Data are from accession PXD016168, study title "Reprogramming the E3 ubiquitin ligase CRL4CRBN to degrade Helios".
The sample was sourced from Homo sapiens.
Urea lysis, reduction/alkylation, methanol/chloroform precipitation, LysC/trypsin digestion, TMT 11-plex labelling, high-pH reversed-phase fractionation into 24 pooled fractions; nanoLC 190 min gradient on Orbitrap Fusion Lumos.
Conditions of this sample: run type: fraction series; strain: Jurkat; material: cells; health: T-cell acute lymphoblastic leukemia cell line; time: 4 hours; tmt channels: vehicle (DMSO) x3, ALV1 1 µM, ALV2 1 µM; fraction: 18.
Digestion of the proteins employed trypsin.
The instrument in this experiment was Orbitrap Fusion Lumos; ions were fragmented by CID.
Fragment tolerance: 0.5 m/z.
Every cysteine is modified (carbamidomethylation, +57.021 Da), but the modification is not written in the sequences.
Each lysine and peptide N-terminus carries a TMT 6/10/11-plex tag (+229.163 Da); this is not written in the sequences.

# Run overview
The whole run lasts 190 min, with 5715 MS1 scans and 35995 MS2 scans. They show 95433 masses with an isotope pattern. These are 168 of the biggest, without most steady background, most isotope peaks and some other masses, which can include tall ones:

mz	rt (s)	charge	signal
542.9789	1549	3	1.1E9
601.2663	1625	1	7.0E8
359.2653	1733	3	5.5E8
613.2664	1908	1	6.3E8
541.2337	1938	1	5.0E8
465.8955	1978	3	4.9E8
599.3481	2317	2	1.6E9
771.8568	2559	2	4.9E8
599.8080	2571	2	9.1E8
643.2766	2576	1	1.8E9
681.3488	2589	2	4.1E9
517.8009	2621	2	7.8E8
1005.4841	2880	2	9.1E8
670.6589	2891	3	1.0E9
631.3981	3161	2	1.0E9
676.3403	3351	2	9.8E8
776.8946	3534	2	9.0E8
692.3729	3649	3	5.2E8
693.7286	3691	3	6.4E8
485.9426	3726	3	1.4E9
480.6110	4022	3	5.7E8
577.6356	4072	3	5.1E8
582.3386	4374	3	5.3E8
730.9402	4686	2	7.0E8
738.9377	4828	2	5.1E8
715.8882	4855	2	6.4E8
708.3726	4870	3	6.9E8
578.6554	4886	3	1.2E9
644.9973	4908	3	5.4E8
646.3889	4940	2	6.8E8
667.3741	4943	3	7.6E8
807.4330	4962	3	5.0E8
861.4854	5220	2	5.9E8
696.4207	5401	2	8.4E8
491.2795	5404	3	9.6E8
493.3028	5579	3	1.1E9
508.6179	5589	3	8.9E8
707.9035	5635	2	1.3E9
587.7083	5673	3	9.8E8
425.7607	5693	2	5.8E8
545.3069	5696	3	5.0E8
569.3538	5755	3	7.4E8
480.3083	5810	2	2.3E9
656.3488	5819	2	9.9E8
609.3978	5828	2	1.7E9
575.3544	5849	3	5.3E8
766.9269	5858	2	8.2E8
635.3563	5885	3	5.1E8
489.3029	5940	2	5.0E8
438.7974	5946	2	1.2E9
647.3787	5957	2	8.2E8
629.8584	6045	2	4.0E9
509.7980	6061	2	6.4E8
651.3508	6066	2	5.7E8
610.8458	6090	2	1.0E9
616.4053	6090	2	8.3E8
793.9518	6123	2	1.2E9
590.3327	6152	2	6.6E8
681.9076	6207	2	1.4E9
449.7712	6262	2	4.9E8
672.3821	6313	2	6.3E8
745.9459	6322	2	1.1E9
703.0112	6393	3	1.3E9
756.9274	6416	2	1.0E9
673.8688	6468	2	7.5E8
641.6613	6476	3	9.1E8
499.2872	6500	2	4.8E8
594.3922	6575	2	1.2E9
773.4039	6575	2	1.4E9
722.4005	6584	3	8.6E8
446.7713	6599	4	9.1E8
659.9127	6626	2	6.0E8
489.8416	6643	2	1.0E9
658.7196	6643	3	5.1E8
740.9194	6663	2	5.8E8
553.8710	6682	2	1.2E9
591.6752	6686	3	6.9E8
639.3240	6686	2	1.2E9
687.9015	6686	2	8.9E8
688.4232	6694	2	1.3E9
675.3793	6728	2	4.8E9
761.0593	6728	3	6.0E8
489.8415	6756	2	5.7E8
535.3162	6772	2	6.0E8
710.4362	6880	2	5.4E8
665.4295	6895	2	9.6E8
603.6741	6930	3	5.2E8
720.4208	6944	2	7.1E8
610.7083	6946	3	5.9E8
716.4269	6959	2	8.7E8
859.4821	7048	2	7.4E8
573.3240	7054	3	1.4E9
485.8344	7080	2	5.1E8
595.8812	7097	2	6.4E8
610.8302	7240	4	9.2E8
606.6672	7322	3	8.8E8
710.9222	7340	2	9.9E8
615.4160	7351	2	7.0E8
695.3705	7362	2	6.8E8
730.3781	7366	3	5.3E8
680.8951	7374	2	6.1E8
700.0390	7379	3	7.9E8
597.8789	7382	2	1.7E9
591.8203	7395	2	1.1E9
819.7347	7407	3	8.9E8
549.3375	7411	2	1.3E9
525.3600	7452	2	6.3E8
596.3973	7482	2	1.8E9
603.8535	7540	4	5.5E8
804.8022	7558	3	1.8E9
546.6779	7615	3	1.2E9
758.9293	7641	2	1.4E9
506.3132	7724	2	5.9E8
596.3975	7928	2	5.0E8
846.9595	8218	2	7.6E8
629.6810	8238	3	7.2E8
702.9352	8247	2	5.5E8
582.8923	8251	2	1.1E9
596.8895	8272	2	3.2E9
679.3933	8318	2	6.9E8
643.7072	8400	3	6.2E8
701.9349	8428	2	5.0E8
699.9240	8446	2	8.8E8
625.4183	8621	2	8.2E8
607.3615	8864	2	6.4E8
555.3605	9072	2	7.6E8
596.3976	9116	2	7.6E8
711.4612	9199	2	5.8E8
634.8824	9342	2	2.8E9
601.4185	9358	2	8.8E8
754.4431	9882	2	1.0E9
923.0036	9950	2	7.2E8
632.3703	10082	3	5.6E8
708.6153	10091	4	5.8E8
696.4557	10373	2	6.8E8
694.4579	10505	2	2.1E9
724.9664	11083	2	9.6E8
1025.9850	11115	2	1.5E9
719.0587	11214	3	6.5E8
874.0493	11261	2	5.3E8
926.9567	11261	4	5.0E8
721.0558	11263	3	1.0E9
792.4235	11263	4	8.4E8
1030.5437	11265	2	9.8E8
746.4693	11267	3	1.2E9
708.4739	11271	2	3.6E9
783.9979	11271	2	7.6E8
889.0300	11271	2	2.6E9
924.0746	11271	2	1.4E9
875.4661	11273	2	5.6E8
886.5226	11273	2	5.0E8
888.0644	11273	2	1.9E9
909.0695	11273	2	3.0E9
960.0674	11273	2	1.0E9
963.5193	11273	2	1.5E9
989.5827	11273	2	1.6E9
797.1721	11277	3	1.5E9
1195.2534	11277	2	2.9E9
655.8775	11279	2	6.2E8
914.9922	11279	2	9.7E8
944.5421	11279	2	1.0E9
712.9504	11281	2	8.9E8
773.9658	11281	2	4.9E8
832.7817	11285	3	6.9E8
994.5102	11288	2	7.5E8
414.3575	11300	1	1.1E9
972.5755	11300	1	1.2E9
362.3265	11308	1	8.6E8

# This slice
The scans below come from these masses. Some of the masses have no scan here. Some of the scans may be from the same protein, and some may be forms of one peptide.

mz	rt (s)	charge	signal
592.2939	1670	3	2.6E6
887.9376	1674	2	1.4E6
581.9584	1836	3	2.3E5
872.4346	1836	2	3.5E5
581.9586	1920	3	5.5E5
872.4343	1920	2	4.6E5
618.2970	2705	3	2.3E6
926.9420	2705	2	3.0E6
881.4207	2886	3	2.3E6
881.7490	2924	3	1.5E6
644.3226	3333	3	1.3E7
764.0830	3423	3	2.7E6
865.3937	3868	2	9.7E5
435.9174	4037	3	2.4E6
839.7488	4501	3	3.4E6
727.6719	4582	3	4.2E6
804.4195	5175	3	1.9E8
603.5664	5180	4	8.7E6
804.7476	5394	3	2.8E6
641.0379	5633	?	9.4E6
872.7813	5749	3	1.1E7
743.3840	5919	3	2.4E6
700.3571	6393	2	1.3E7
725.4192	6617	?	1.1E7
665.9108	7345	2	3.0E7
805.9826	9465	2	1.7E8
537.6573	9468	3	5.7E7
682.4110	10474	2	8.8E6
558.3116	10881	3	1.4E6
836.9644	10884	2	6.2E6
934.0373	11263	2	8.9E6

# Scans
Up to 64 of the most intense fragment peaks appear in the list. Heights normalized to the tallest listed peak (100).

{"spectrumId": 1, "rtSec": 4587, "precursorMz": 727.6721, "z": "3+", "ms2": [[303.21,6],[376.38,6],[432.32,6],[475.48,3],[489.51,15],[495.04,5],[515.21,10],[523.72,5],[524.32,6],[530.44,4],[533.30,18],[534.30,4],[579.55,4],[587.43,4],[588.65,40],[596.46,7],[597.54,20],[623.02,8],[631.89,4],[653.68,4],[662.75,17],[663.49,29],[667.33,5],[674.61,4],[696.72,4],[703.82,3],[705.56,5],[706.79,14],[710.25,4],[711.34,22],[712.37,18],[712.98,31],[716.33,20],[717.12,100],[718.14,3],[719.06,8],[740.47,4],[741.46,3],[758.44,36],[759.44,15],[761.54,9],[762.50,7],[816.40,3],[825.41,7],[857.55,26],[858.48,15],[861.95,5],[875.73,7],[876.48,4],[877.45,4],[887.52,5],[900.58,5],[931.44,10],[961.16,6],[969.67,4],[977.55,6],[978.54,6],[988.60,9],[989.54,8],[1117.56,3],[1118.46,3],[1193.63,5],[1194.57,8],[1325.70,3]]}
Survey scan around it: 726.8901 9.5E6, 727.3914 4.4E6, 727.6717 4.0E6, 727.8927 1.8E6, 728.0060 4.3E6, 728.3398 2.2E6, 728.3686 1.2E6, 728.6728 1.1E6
Peaks accounted for: 303.21 y2 +QR, 533.30 y4 +TE, 758.44 y7 +N[Ammonia-loss]GA, 857.55 y8 +V, 988.60 y9 +M, 495.04 y9(2+), 1117.56 y10 +E, 761.54 b5, 876.48 b6 +D, 977.55 b7 +T, 489.51 b7(2+), 1193.63 b9 +SE, 597.54 b9(2+), 662.75 b10(2+) +M, 587.43 y5-NH3, 740.47 y7-H2O, 588.65 b9-H2O(2+), 534.30 y4+i, 759.44 y7+i, 858.48 y8+i
Likeliest peptide: MAETVDTSEMVN[Ammonia-loss]GATEQR
ID confidence: 0.70
Alternative assignments: none
Protein: Spectrin beta chain, non-erythrocytic 1 (SPTBN1, Q01082), if the peptide is right

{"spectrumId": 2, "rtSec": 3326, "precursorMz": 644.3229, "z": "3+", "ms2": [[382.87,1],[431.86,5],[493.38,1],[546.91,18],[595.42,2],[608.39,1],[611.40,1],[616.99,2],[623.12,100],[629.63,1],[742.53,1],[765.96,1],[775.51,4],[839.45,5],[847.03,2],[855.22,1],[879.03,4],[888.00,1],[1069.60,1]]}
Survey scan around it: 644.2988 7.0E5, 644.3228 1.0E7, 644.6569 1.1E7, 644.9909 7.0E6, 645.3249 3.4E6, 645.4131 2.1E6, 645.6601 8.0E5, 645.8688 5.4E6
Peaks accounted for: 431.86 y7(2+), 546.91 y9(2+) +TE, 611.40 b3 +AM[Oxidation]Y, 839.45 b5 +ID, 1069.60 b7 +TE, 879.03 b13(2+)
Likeliest peptide: AM[Oxidation]YIDTEGTFRPER
ID confidence: 0.90
Alternative assignments: none
Protein: DNA repair protein RAD51 homolog 1 (RAD51, Q06609)

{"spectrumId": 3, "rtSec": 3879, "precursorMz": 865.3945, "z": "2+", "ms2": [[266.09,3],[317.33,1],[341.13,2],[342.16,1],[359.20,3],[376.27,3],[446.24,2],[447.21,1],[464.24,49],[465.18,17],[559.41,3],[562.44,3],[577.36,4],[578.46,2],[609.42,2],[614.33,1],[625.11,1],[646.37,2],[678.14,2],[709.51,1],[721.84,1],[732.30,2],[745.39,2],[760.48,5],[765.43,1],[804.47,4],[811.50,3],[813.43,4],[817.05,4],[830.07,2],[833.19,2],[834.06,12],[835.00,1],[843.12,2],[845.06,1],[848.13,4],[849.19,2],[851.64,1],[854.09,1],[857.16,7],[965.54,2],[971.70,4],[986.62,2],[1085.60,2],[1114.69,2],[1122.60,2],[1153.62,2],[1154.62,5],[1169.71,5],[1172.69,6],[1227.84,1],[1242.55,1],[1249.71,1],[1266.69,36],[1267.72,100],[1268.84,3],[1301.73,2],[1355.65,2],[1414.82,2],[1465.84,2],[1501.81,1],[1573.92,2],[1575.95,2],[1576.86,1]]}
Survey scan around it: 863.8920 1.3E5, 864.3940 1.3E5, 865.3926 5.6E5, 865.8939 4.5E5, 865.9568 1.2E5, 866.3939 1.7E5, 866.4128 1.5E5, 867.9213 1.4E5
Peaks accounted for: 266.09 y2 +CS, 464.24 y4 +PT, 577.36 y5 +L, 1153.62 b9, 1266.69 b10 +L, 446.24 y4-H2O, 559.41 y5-H2O, 465.18 y4+i, 578.46 y5+i
Likeliest peptide: TYDPSGDSTLPTCS
ID confidence: 0.75
Alternative assignments: none
Protein: Nucleolar protein 58 (NOP58, Q9Y2X3), if the peptide is right

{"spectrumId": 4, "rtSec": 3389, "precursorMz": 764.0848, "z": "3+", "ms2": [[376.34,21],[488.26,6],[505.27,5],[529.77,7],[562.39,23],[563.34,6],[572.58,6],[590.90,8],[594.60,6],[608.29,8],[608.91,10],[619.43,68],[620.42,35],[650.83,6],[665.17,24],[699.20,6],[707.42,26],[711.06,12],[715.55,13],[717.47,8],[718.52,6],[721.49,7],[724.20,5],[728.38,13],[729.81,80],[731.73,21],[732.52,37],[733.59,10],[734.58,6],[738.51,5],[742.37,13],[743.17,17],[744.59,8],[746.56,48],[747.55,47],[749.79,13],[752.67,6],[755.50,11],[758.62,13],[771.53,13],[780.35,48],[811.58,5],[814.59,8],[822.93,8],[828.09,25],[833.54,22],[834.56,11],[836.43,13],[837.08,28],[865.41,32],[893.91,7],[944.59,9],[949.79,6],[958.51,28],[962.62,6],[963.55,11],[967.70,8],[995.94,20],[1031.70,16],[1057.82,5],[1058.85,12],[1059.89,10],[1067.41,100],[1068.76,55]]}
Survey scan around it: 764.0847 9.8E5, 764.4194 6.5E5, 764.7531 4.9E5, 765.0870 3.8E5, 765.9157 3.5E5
Peaks accounted for: 376.34 y1 +K, 505.27 y2 +E, 562.39 y3 +G, 619.43 y4 +G, 732.52 y5 +L, 833.54 y6 +T, 962.62 y7 +E, 665.17 b11(2+), 729.81 b12(2+) +E, 780.35 b13(2+) +T, 836.43 b14(2+) +L, 865.41 b15(2+) +G, 944.59 y7-H2O, 563.34 y3+i, 620.42 y4+i, 733.59 y5+i, 834.56 y6+i
Likeliest peptide: ASQSRPNSSALETLGGEK
ID confidence: 0.99
Alternative assignments: none
Protein: Serine/threonine-protein kinase 10 (STK10, O94804)

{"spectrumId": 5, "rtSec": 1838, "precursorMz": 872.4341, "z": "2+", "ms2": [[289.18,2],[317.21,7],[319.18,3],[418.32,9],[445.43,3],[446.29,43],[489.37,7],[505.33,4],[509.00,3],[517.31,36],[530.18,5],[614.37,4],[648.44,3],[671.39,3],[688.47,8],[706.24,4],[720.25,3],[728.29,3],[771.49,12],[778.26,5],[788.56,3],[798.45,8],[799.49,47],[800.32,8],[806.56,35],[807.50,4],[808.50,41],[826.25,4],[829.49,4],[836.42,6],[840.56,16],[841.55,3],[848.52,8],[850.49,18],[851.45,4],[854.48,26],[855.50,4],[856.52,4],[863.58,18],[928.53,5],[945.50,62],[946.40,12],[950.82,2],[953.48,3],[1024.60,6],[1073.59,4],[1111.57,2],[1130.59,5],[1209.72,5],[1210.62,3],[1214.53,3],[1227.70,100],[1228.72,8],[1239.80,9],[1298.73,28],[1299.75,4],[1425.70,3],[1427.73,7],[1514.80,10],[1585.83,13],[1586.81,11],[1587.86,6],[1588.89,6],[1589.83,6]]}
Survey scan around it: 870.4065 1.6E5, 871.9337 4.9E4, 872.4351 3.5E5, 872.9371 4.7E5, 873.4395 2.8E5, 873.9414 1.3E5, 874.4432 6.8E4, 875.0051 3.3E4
Peaks accounted for: 319.18 y3 +GSR, 505.33 y4 +W, 848.52 y8, 945.50 y9 +P, 1073.59 y10 +Q, 1130.59 y11 +G, 1227.70 y12 +P, 1298.73 y13 +A, 1427.73 y14 +Q[Deamidated], 317.21 b1 +S, 446.29 b2 +Q[Deamidated], 517.31 b3 +A, 614.37 b4 +P, 671.39 b5 +G, 799.49 b6 +Q, 953.48 b8 +PG, 1024.60 b9 +A, 1111.57 b10 +S, 1239.80 b11 +Q, 1425.70 b12 +W, 928.53 y9-NH3, 1209.72 y12-H2O, 418.32 a2, 489.37 a3, 771.49 a6, 863.58 precursor-H2O(2+), 800.32 b6+i, 946.40 y9+i, 1228.72 y12+i, 1299.75 y13+i
Likeliest peptide: SQ[Deamidated]APGQPGASQWGSR
ID confidence: 0.98
Alternative assignments: none
Protein: DAZ-associated protein 1 (DAZAP1, Q96EP5)

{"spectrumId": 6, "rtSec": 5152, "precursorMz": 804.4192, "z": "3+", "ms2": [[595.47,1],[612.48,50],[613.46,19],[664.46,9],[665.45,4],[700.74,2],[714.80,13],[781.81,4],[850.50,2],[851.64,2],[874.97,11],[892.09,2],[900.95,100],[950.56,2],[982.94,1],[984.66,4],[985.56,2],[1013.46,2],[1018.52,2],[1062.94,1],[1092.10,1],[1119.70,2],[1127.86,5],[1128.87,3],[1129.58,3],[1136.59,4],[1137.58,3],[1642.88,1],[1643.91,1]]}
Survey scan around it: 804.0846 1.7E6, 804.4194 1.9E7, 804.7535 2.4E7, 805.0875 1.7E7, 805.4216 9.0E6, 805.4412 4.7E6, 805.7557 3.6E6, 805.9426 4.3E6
Peaks accounted for: 612.48 y5, 984.66 y8 +PCD, 781.81 y11(2+) +GYK, 664.46 b4, 850.50 b6 +GE, 714.80 b9(2+) +GYK, 613.46 y5+i, 665.45 b4+i, 985.56 y8+i
Likeliest peptide: FATDGEGYKPCDPQVIR
ID confidence: 0.90
Alternative assignments: none
Protein: Spectrin beta chain, non-erythrocytic 1 (SPTBN1, Q01082)

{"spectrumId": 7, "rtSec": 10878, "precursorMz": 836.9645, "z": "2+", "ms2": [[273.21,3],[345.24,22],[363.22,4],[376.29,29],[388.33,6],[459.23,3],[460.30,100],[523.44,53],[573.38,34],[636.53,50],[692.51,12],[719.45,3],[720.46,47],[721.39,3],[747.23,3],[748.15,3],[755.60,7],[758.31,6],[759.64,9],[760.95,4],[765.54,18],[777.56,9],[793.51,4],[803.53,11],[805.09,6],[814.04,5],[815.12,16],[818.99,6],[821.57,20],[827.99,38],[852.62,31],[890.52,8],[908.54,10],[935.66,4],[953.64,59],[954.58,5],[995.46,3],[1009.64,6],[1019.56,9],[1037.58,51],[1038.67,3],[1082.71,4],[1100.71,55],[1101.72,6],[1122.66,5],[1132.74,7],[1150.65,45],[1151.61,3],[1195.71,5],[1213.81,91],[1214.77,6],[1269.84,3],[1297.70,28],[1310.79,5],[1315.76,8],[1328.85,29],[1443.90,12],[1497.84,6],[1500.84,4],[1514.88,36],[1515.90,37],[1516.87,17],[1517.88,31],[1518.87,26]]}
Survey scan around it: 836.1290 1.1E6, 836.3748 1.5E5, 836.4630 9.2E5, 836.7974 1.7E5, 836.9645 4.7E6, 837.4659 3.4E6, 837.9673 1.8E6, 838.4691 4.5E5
Peaks accounted for: 376.29 y1 +K, 523.44 y2 +F, 636.53 y3 +I, 765.54 y4 +E, 852.62 y5 +S, 953.64 y6 +T, 1100.71 y7 +F, 1213.81 y8 +L, 1328.85 y9 +D, 345.24 b1 +D, 460.30 b2 +D, 573.38 b3 +L, 720.46 b4 +F, 821.57 b5 +T, 908.54 b6 +S, 1037.58 b7 +E, 1150.65 b8 +I, 1297.70 b9 +F, 935.66 y6-H2O, 1082.71 y7-H2O, 1195.71 y8-H2O, 1310.79 y9-H2O, 803.53 b5-H2O, 890.52 b6-H2O, 1019.56 b7-H2O, 1132.74 b8-H2O, 692.51 a4, 793.51 a5, 1009.64 a7, 1122.66 a8, 827.99 precursor-H2O(2+), 721.39 b4+i, 954.58 y6+i, 1038.67 b7+i, 1101.72 y7+i, 1151.61 b8+i, 1214.77 y8+i
Likeliest peptide: DDLFTSEIFK
ID confidence: 0.99
Alternative assignments: none
Protein: tRNA (uracil-5-)-methyltransferase homolog A (TRMT2A, Q8IZ69)

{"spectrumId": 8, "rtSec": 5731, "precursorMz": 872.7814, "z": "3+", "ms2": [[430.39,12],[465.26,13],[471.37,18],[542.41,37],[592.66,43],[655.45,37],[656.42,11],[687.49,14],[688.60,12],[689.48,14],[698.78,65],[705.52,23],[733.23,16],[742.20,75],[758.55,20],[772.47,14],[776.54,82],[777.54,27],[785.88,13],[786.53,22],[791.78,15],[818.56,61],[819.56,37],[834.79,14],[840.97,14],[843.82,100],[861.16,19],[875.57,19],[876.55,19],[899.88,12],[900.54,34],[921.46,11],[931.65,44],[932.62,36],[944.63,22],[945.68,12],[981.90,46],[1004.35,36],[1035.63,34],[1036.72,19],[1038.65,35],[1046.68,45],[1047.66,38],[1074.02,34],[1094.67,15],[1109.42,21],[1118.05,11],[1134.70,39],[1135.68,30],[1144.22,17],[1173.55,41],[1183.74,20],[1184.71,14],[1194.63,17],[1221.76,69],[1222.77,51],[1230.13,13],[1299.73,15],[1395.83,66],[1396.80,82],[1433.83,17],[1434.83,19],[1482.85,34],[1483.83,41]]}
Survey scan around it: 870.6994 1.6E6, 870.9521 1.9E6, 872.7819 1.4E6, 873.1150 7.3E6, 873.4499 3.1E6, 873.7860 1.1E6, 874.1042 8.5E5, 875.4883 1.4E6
Peaks accounted for: 471.37 y4, 542.41 y5 +A, 655.45 y6 +L, 818.56 y7 +Y, 931.65 y8 +I, 1046.68 y9 +D, 1183.74 y10 +H, 592.66 y10(2+), 1395.83 y12 +PD, 698.78 y12(2+), 1482.85 y13 +S, 742.20 y13(2+), 791.78 y14(2+) +V, 430.39 b2 +TV, 705.52 b5 +TSS, 776.54 b6 +A, 875.57 b7 +V, 1035.63 b8 +C, 1134.70 b9 +V, 1433.83 b12 +SPD, 785.88 b13(2+) +H, 843.82 b14(2+) +D, 981.90 b16(2+) +IY, 1074.02 b18(2+) +LA, 1109.42 b19(2+) +A, 1173.55 b20(2+) +Q, 689.48 y12-H2O(2+), 687.49 b5-H2O, 758.55 b6-H2O, 1221.76 b10 or b21(2+), 656.42 y6+i, 777.54 b6+i, 819.56 y7+i, 1036.72 b8+i, 1047.66 y9+i, 1135.68 b9+i, 1184.71 y10+i, 1434.83 b12+i
Likeliest peptide: TVTSSAVCVSPDHDIYLAAQPR
ID confidence: 0.99
Alternative assignments: none
Protein: Kelch repeat and BTB domain-containing protein 7 (KBTBD7, Q8WVZ9)

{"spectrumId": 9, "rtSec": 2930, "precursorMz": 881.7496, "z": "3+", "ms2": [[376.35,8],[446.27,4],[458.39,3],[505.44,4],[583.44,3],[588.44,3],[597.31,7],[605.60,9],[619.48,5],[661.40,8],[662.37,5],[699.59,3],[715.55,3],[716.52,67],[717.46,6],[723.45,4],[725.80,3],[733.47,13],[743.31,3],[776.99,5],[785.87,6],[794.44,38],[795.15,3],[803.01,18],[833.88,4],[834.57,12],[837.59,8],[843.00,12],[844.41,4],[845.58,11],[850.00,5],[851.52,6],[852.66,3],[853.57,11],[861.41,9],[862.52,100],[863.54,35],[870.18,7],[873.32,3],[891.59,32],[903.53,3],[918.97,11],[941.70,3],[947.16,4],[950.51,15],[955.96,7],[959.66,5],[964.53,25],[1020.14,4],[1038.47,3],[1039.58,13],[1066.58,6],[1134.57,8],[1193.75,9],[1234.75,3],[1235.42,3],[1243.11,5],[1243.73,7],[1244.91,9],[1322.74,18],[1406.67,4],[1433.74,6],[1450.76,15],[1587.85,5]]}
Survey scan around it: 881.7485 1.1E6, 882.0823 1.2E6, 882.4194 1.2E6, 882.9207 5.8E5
Peaks accounted for: 376.35 y1 +K, 505.44 y2 +E, 619.48 y3 +N, 716.52 y4 +P, 1039.58 y6 +CY, 1322.74 y9 +N[Ammonia-loss]GE, 1450.76 y10 +Q, 1587.85 y11 +H, 794.44 y11(2+), 843.00 y12(2+) +P, 891.59 y13(2+) +P, 1020.14 y16(2+) +GAE, 458.39 b2 +NN, 605.60 b3 +F, 733.47 b5 +GA, 862.52 b6 +E, 959.66 b7 +P, 1193.75 b9 +PH, 597.31 b9(2+), 803.01 b13(2+), 964.53 b15(2+) +CY, 1134.57 b18(2+) +PNE, 1433.74 y10-NH3, 947.16 y14-H2O(2+), 715.55 b5-H2O, 845.58 b6-NH3, 834.57 a6 or y12-NH3(2+), 717.46 y4+i, 863.54 b6+i
Likeliest peptide: NNFGAEPPHQN[Ammonia-loss]GECYPNEK
ID confidence: 0.70
Alternative assignments: none
Protein: Heat shock protein 105 kDa (HSPH1, Q92598), if the peptide is right

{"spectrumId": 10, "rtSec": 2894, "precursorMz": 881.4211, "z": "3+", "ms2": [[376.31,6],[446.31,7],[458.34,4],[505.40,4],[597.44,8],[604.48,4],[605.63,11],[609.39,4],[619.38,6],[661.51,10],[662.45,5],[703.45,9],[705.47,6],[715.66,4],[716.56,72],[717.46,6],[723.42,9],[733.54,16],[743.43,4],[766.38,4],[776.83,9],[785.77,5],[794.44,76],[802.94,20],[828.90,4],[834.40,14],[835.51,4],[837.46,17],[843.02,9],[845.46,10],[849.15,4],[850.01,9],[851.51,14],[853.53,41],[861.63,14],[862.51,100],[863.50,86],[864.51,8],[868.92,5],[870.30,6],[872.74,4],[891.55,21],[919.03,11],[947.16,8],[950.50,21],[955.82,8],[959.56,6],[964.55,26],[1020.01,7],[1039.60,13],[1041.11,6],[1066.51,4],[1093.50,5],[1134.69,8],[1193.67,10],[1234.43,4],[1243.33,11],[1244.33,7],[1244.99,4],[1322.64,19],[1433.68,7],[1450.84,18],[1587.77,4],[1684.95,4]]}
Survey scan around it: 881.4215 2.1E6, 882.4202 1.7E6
Peaks accounted for: 376.31 y1 +K, 505.40 y2 +E, 619.38 y3 +N, 716.56 y4 +P, 1039.60 y6 +CY, 604.48 y8(2+) +GE[Dehydrated], 458.34 b2 +NN, 662.45 b4 +FG, 733.54 b5 +A, 862.51 b6 +E, 959.56 b7 +P, 1193.67 b9 +PH, 597.44 b9(2+), 861.63 y5-H2O, 845.46 b6-NH3, 705.47 a5, 661.51 y9(2+) or b10(2+), 723.42 y17-H2O(3+) or y17-NH3(3+), 717.46 y4+i
Likeliest peptide: NNFGAEPPHQNGE[Dehydrated]CYPNEK
ID confidence: 0.45
Alternative assignments: NNFGAE[Dehydrated]PPHQNGECYPNEK [0.15]
The fragments leave the site open.
Protein: Heat shock protein 105 kDa (HSPH1, Q92598), if the peptide is right

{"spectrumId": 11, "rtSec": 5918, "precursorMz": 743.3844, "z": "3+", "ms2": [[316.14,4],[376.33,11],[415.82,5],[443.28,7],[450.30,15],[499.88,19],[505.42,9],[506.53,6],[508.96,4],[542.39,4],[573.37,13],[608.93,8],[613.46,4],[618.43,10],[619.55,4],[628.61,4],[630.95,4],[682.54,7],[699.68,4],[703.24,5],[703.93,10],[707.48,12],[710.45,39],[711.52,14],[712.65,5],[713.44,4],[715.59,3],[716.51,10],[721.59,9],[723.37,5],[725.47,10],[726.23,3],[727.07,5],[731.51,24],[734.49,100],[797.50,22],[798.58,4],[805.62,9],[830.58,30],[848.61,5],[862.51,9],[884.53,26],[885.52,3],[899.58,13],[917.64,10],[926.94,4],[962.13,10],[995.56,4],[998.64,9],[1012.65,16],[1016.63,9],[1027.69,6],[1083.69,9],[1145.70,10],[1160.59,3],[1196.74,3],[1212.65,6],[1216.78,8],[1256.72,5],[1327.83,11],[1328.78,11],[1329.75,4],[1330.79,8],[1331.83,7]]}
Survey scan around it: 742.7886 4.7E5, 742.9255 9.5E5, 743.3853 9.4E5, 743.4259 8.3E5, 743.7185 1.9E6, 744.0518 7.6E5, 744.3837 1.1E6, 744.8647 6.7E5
Peaks accounted for: 443.28 y3 +HMR, 613.46 y5 +GL, 710.45 y6 +P, 797.50 y7 +S, 884.53 y8 +S, 1012.65 y9 +Q, 1083.69 y10 +A, 542.39 y10(2+), 1212.65 y11 +E, 618.43 b3 +QME, 731.51 b4 +L, 830.58 b5 +V, 917.64 b6 +S, 1016.63 b7 +V, 1145.70 b8 +E, 573.37 b8(2+), 1216.78 b9 +A, 608.93 b9(2+), 716.51 b11(2+) +QS, 962.13 b16(2+), 1027.69 b17(2+) +M, 995.56 y9-NH3, 899.58 b6-H2O, 998.64 b7-H2O, 707.48 b11-H2O(2+), 619.55 b3+i, 711.52 y6+i, 798.58 y7+i, 885.52 y8+i
Likeliest peptide: QMELVSVEAQSSPGLHMR
ID confidence: 0.99
Alternative assignments: none
Protein: SCL-interrupting locus protein (STIL, Q15468)

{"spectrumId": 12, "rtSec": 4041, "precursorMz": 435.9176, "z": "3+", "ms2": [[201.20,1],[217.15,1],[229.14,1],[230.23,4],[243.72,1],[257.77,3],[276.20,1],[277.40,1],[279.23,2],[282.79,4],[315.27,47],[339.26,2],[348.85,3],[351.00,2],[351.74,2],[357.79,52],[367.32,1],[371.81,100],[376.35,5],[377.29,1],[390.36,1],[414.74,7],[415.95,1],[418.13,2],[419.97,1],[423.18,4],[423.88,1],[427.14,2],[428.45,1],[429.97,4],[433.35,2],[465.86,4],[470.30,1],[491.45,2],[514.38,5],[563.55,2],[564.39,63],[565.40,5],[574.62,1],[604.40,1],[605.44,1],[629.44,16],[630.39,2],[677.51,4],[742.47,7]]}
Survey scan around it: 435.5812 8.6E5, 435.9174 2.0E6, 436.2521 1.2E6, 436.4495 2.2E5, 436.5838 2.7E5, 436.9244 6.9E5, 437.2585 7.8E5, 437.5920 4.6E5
Peaks accounted for: 376.35 y1 +K, 433.35 y2 +G, 564.39 y3 +M, 282.79 y3(2+), 677.51 y4 +I, 514.38 b2 +FH, 257.77 b2(2+), 629.44 b3 +D, 315.27 b3(2+), 742.47 b4 +I, 371.81 b4(2+), 565.40 y3+i, 630.39 b3+i
Likeliest peptide: FHDIMGK
ID confidence: 0.99
Alternative assignments: none
Protein: DAZ-associated protein 1 (DAZAP1, Q96EP5)

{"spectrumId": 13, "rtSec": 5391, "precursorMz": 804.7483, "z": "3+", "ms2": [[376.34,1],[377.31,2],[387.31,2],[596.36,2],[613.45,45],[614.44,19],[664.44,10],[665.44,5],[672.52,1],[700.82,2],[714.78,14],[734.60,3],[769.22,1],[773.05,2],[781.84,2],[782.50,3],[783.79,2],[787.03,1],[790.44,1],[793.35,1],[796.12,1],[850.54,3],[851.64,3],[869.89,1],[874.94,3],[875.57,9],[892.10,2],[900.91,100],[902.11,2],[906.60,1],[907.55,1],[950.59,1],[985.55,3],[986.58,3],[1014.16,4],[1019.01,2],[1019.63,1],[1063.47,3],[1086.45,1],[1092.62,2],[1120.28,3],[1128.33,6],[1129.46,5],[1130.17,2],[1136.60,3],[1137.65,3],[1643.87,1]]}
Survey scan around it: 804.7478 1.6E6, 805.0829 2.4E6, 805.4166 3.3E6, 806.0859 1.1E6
Relative to scan 6, the neutral mass is about 0.99 Da heavier. The peaks in common include scan 6's b4, b6 and b9(2+).
Peaks accounted for: 387.31 y3 +VIR, 613.45 y5 +PQ[Deamidated], 985.55 y8 +PCD, 874.94 y13(2+), 377.31 b1 +F, 664.44 b4 +ATD, 850.54 b6 +GE, 714.78 b9(2+) +GYK, 900.91 b12(2+) +PCD, 614.44 y5+i, 665.44 b4+i
Likeliest peptide: FATDGEGYKPCDPQ[Deamidated]VIR
ID confidence: 0.95
Alternative assignments: none
Protein: Spectrin beta chain, non-erythrocytic 1 (SPTBN1, Q01082)

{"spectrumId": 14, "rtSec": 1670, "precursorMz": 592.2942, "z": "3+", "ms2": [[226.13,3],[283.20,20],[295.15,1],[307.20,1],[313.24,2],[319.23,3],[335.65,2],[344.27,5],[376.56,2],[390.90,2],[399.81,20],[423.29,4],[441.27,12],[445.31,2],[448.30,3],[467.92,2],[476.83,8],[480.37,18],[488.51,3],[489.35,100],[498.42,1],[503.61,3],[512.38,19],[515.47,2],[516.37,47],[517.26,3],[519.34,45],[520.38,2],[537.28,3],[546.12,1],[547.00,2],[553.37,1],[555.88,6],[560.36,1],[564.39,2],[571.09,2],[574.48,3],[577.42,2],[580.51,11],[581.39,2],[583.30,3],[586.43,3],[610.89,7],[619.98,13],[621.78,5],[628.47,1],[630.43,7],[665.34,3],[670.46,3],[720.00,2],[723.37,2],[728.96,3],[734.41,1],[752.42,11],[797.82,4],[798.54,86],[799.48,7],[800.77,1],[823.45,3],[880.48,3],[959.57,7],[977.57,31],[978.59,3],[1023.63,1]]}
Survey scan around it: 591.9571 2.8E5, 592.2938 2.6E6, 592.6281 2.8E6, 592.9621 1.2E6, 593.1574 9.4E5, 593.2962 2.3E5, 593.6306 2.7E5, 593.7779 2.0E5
Peaks accounted for: 319.23 y3 +GSR, 537.28 y4 +W[Dioxidation], 665.34 y5 +Q, 752.42 y6 +S, 823.45 y7 +A, 880.48 y8 +G, 977.57 y9 +P, 489.35 y9(2+), 630.43 y12(2+) +PGQ, 445.31 b2 +SQ, 516.37 b3 +A, 670.46 b5 +PG, 798.54 b6 +Q, 399.81 b6(2+), 448.30 b7(2+) +P, 476.83 b8(2+) +G, 1023.63 b9 +A, 512.38 b9(2+), 555.88 b10(2+) +S, 619.98 b11(2+) +Q, 728.96 b12(2+) +W[Dioxidation], 519.34 y4-H2O, 480.37 y9-H2O(2+), 467.92 b8-H2O(2+), 547.00 b10-H2O(2+), 610.89 b11-H2O(2+), 720.00 b12-H2O(2+), 517.26 b3+i, 799.48 b6+i, 978.59 y9+i
Likeliest peptide: SQAPGQPGASQW[Dioxidation]GSR
ID confidence: 0.90
Alternative assignments: none
Protein: DAZ-associated protein 1 (DAZAP1, Q96EP5)

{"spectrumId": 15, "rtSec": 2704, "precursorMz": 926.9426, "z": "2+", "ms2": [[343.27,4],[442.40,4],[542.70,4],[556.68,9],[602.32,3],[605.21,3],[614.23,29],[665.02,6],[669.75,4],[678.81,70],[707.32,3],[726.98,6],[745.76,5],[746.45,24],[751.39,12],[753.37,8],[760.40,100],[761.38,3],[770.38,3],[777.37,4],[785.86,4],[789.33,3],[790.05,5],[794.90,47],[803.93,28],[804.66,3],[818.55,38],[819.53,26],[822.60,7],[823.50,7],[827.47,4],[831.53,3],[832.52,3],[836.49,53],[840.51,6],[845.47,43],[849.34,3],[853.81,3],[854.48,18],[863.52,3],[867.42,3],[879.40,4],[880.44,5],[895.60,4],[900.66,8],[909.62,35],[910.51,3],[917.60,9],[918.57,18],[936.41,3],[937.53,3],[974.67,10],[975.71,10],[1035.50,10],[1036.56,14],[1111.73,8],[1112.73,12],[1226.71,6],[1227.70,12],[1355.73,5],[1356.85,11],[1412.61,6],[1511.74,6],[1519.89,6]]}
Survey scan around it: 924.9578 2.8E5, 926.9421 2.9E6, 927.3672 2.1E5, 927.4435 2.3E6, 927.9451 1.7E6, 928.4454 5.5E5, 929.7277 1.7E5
Peaks accounted for: 879.40 y7, 936.41 y8 +G, 1035.50 y9 +V, 343.27 b1 +I, 442.40 b2 +V, 818.55 b6, 917.60 b7 +V, 974.67 b8 +G, 1111.73 b9 +H, 556.68 b9(2+), 1226.71 b10 +D, 614.23 b10(2+), 1355.73 b11 +E, 678.81 b11(2+), 819.53 b6+i
Likeliest peptide: IVSSSDVGHDEYSTQ
ID confidence: 0.99
Alternative assignments: none
Protein: Spectrin beta chain, non-erythrocytic 1 (SPTBN1, Q01082)

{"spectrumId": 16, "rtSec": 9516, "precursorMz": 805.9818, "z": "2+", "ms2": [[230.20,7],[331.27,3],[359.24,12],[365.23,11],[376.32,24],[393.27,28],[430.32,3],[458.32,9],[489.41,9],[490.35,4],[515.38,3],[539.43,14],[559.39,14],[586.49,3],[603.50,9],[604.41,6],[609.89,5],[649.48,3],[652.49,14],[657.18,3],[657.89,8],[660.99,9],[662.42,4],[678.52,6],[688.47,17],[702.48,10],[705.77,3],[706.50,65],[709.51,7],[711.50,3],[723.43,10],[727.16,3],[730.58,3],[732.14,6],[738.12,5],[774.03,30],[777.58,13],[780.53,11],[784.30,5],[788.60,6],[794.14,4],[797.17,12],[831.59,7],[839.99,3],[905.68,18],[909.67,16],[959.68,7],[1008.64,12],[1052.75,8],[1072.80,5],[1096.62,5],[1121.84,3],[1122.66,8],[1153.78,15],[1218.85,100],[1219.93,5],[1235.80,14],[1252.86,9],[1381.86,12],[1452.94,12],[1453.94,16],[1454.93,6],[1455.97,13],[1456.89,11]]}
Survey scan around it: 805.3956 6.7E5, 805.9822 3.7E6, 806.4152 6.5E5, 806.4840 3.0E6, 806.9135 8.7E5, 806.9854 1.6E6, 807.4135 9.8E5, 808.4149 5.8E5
Peaks accounted for: 376.32 y1 +K, 489.41 y2 +L, 652.49 y3 +Y, 780.53 y4 +Q, 909.67 y5 +E, 1008.64 y6 +V, 1121.84 y7 +I, 1218.85 y8 +P, 609.89 y8(2+), 393.27 b1 +Y, 490.35 b2 +P, 603.50 b3 +I, 702.48 b4 +V, 831.59 b5 +E, 959.68 b6 +Q, 1122.66 b7 +Y, 1235.80 b8 +L, 359.24 y1-NH3, 365.23 a1, 797.17 precursor-H2O(2+), 1219.93 y8+i
Likeliest peptide: YPIVEQYLK
ID confidence: 0.99
Alternative assignments: none
Protein: Pannexin-1 (PANX1, Q96RD7)

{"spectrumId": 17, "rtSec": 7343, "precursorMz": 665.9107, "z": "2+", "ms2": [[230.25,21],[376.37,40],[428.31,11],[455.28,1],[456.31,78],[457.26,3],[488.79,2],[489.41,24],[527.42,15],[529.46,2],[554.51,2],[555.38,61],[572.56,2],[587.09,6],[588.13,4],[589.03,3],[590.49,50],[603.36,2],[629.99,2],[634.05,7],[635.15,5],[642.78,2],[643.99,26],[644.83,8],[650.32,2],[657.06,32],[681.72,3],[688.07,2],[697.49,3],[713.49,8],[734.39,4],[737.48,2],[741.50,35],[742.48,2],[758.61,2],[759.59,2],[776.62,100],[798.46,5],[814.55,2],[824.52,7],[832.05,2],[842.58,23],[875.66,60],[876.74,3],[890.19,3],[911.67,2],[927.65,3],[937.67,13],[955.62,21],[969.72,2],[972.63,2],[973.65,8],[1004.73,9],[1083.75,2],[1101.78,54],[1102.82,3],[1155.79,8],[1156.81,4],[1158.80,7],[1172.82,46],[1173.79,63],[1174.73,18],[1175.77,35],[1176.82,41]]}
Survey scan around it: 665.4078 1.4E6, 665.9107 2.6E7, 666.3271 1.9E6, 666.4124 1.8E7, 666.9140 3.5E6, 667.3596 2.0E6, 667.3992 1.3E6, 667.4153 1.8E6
Peaks accounted for: 376.37 y1 +K, 489.41 y2 +L, 590.49 y3 +T, 776.62 y4 +W, 875.66 y5 +V, 1004.73 y6 +E, 456.31 b2 +PE, 555.38 b3 +V, 741.50 b4 +W, 842.58 b5 +T, 955.62 b6 +L, 572.56 y3-H2O, 758.61 y4-H2O, 759.59 y4-NH3, 824.52 b5-H2O, 937.67 b6-H2O, 428.31 a2, 527.42 a3, 713.49 a4, 927.65 a6, 657.06 precursor-H2O(2+), 457.26 b2+i, 742.48 b4+i, 876.74 y5+i
Likeliest peptide: PEVWTLK
ID confidence: 0.99
Alternative assignments: none
Protein: Proteasome activator complex subunit 2 (PSME2, Q9UL46)

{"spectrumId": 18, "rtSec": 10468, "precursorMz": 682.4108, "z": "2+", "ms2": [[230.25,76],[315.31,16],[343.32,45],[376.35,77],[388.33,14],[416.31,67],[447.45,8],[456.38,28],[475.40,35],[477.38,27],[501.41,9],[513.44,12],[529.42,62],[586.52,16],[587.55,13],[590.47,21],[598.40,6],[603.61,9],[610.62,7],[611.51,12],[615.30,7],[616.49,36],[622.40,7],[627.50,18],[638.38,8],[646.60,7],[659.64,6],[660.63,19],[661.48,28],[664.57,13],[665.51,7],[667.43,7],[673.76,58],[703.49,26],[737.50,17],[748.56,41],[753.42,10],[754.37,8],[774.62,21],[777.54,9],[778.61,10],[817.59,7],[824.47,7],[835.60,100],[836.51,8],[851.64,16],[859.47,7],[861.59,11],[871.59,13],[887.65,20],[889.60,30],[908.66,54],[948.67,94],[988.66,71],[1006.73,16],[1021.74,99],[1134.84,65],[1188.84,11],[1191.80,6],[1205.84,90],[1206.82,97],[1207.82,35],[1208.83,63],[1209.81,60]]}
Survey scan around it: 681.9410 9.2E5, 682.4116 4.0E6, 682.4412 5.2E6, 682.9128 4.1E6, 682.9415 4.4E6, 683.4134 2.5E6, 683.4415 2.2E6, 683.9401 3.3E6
Peaks accounted for: 376.35 y1 +K, 475.40 y2 +V, 661.48 y3 +W, 748.56 y4 +S, 835.60 y5 +S, 948.67 y6 +L, 416.31 b1 +W, 529.42 b2 +L, 616.49 b3 +S, 703.49 b4 +S, 889.60 b5 +W, 988.66 b6 +V, 817.59 y5-H2O, 598.40 b3-H2O, 871.59 b5-H2O, 388.33 a1, 501.41 a2, 861.59 a5, 673.76 precursor-H2O(2+), 836.51 y5+i
Likeliest peptide: WLSSWVK
ID confidence: 0.99
Alternative assignments: none
Protein: Slit homolog 1 protein (SLIT1, O75093)

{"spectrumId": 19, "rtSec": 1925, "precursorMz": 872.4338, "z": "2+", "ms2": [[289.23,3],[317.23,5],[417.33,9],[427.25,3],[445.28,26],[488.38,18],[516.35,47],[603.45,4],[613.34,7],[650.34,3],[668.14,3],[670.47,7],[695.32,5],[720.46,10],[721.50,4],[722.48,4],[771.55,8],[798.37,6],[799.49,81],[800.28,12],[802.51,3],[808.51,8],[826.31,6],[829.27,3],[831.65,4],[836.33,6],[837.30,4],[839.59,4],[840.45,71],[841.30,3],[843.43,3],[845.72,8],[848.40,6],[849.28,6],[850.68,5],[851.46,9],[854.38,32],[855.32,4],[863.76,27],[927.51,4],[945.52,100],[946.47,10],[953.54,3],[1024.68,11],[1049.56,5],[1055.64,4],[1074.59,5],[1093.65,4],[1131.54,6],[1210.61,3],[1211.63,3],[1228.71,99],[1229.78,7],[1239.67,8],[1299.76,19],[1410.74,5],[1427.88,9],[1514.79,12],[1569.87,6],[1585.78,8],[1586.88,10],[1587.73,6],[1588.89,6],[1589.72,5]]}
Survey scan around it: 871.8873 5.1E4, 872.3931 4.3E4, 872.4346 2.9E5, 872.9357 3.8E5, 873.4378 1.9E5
Same precursor as scan 5. A modification may sit on another residue here, which would move the fragments between the two sites. Recurring here: scan 5's b1, b6, b8, b9, b11, y8, y9 and y14.
Peaks accounted for: 720.46 y6, 848.40 y8 +GA, 945.52 y9 +P, 1074.59 y10 +Q[Deamidated], 1131.54 y11 +G, 1228.71 y12 +P, 1299.76 y13 +A, 650.34 y13(2+), 1427.88 y14 +Q, 317.23 b1 +S, 445.28 b2 +Q, 516.35 b3 +A, 613.34 b4 +P, 670.47 b5 +G, 799.49 b6 +Q[Deamidated], 953.54 b8 +PG, 1024.68 b9 +A, 1239.67 b11 +SQ, 1569.87 b14 +WGS, 927.51 y9-H2O, 1210.61 y12-H2O, 1410.74 y14-NH3, 427.25 b2-H2O, 1093.65 b10-H2O, 289.23 a1, 417.33 a2, 488.38 a3, 771.55 a6, 863.76 precursor-H2O(2+), 721.50 y6+i, 946.47 y9+i, 1229.78 y12+i
Likeliest peptide: SQAPGQ[Deamidated]PGASQWGSR
ID confidence: 0.99
Alternative assignments: none
Protein: DAZ-associated protein 1 (DAZAP1, Q96EP5)

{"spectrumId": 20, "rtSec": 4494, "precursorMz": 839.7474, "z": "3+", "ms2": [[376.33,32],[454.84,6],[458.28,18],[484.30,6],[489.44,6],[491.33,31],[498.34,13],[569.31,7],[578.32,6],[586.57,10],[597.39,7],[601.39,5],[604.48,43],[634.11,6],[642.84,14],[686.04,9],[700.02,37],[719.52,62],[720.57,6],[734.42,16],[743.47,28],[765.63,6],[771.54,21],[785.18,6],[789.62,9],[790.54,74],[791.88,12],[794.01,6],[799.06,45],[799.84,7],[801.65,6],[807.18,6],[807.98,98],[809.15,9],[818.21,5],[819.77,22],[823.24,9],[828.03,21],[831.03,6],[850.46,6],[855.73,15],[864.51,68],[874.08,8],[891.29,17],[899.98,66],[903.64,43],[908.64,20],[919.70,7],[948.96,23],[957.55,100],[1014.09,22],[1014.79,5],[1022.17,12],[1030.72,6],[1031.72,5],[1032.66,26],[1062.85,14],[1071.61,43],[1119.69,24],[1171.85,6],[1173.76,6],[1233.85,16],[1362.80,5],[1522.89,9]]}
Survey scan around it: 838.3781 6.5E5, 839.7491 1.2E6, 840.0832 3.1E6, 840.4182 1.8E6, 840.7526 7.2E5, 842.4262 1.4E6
Peaks accounted for: 376.33 y1 +K, 491.33 y2 +D, 604.48 y3 +L, 719.52 y4 +D, 790.54 y5 +A, 903.64 y6 +L, 1032.66 y7 +E, 1119.69 y8 +S, 1233.85 y9 +N, 1362.80 y10 +E, 1522.89 y11 +C, 874.08 y13(2+) +HS, 1030.72 y16(2+) +QAN, 458.28 b2 +LD, 771.54 b5 +QAN, 908.64 b6 +H, 454.84 b6(2+), 498.34 b7(2+) +S, 578.32 b8(2+) +C, 642.84 b9(2+) +E, 700.02 b10(2+) +N, 807.98 b12(2+) +SE, 864.51 b13(2+) +L, 899.98 b14(2+) +A, 957.55 b15(2+) +D, 1014.09 b16(2+) +L, 1071.61 b17(2+) +D, 634.11 b9-H2O(2+), 734.42 b11-H2O(2+), 799.06 b12-H2O(2+), 855.73 b13-H2O(2+), 1062.85 b17-H2O(2+), 586.57 b3 or y3-H2O, 743.47 b11(2+) or a5, 720.57 y4+i
Likeliest peptide: LDQANHSCENSELADLDK
ID confidence: 0.99
Alternative assignments: none
Protein: Enhancer of polycomb homolog 2 (EPC2, Q52LR7)

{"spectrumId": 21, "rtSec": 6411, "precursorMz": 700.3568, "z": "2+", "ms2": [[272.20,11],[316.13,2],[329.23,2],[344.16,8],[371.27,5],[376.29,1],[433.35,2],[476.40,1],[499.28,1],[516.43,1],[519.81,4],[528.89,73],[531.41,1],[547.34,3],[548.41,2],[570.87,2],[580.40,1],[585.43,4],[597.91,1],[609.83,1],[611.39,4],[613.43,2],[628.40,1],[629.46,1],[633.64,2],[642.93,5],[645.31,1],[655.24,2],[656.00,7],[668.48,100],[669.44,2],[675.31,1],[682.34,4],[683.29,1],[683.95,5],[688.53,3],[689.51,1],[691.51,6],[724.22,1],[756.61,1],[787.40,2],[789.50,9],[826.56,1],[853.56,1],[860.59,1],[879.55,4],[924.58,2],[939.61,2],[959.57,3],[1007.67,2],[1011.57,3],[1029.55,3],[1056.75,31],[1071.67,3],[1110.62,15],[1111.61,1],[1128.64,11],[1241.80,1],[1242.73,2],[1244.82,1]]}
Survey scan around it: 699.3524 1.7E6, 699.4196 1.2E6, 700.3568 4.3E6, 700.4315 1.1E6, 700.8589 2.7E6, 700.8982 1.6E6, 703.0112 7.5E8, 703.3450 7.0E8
Peaks accounted for: nothing assigned
Likeliest peptide: unassigned

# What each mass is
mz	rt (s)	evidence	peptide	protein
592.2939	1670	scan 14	SQAPGQPGASQW[Dioxidation]GSR	DAZAP1
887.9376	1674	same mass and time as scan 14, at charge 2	SQAPGQPGASQW[Dioxidation]GSR	DAZAP1
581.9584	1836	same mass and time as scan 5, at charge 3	SQ[Deamidated]APGQPGASQWGSR	DAZAP1
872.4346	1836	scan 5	SQ[Deamidated]APGQPGASQWGSR	DAZAP1
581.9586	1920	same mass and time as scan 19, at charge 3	SQAPGQ[Deamidated]PGASQWGSR	DAZAP1
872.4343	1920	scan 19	SQAPGQ[Deamidated]PGASQWGSR	DAZAP1
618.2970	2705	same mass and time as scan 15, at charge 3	IVSSSDVGHDEYSTQ	SPTBN1
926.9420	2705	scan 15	IVSSSDVGHDEYSTQ	SPTBN1
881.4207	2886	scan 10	NNFGAEPPHQNGE[Dehydrated]CYPNEK (only a guess)	HSPH1, if the peptide is right
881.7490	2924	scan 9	NNFGAEPPHQN[Ammonia-loss]GECYPNEK (uncertain)	HSPH1, if the peptide is right
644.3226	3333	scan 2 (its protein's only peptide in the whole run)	AM[Oxidation]YIDTEGTFRPER	RAD51 (rests on one peptide)
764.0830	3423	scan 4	ASQSRPNSSALETLGGEK	STK10
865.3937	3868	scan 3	TYDPSGDSTLPTCS (uncertain)	NOP58, if the peptide is right
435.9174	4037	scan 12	FHDIMGK	DAZAP1
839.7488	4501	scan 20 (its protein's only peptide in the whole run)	LDQANHSCENSELADLDK	EPC2 (rests on one peptide)
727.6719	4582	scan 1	MAETVDTSEMVN[Ammonia-loss]GATEQR (uncertain)	SPTBN1, if the peptide is right
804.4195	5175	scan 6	FATDGEGYKPCDPQVIR	SPTBN1
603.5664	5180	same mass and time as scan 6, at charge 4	FATDGEGYKPCDPQVIR	SPTBN1
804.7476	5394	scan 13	FATDGEGYKPCDPQ[Deamidated]VIR	SPTBN1
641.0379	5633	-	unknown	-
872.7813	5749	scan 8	TVTSSAVCVSPDHDIYLAAQPR	KBTBD7
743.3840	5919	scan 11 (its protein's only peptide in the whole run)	QMELVSVEAQSSPGLHMR	STIL (rests on one peptide)
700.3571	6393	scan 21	unknown	-
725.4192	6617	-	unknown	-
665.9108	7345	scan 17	PEVWTLK	PSME2
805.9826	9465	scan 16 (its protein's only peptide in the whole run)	YPIVEQYLK	PANX1 (rests on one peptide)
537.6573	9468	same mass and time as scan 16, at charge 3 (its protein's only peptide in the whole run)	YPIVEQYLK	PANX1 (rests on one peptide)
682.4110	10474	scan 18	WLSSWVK	SLIT1
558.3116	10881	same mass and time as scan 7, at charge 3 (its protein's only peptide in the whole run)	DDLFTSEIFK	TRMT2A (rests on one peptide)
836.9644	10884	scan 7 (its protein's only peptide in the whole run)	DDLFTSEIFK	TRMT2A (rests on one peptide)
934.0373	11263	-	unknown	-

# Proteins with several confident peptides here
- Scans 5, 12, 14 and 19: 2 peptides of DAZ-associated protein 1 (DAZAP1, Q96EP5). These scans cover residues 175-181 and 195-209 of its 407 residues.
- Scans 6, 13 and 15: 2 peptides of Spectrin beta chain, non-erythrocytic 1 (SPTBN1, Q01082). These scans cover residues 594-610 and 766-780 of its 2364 residues. Scan 1 may belong here too.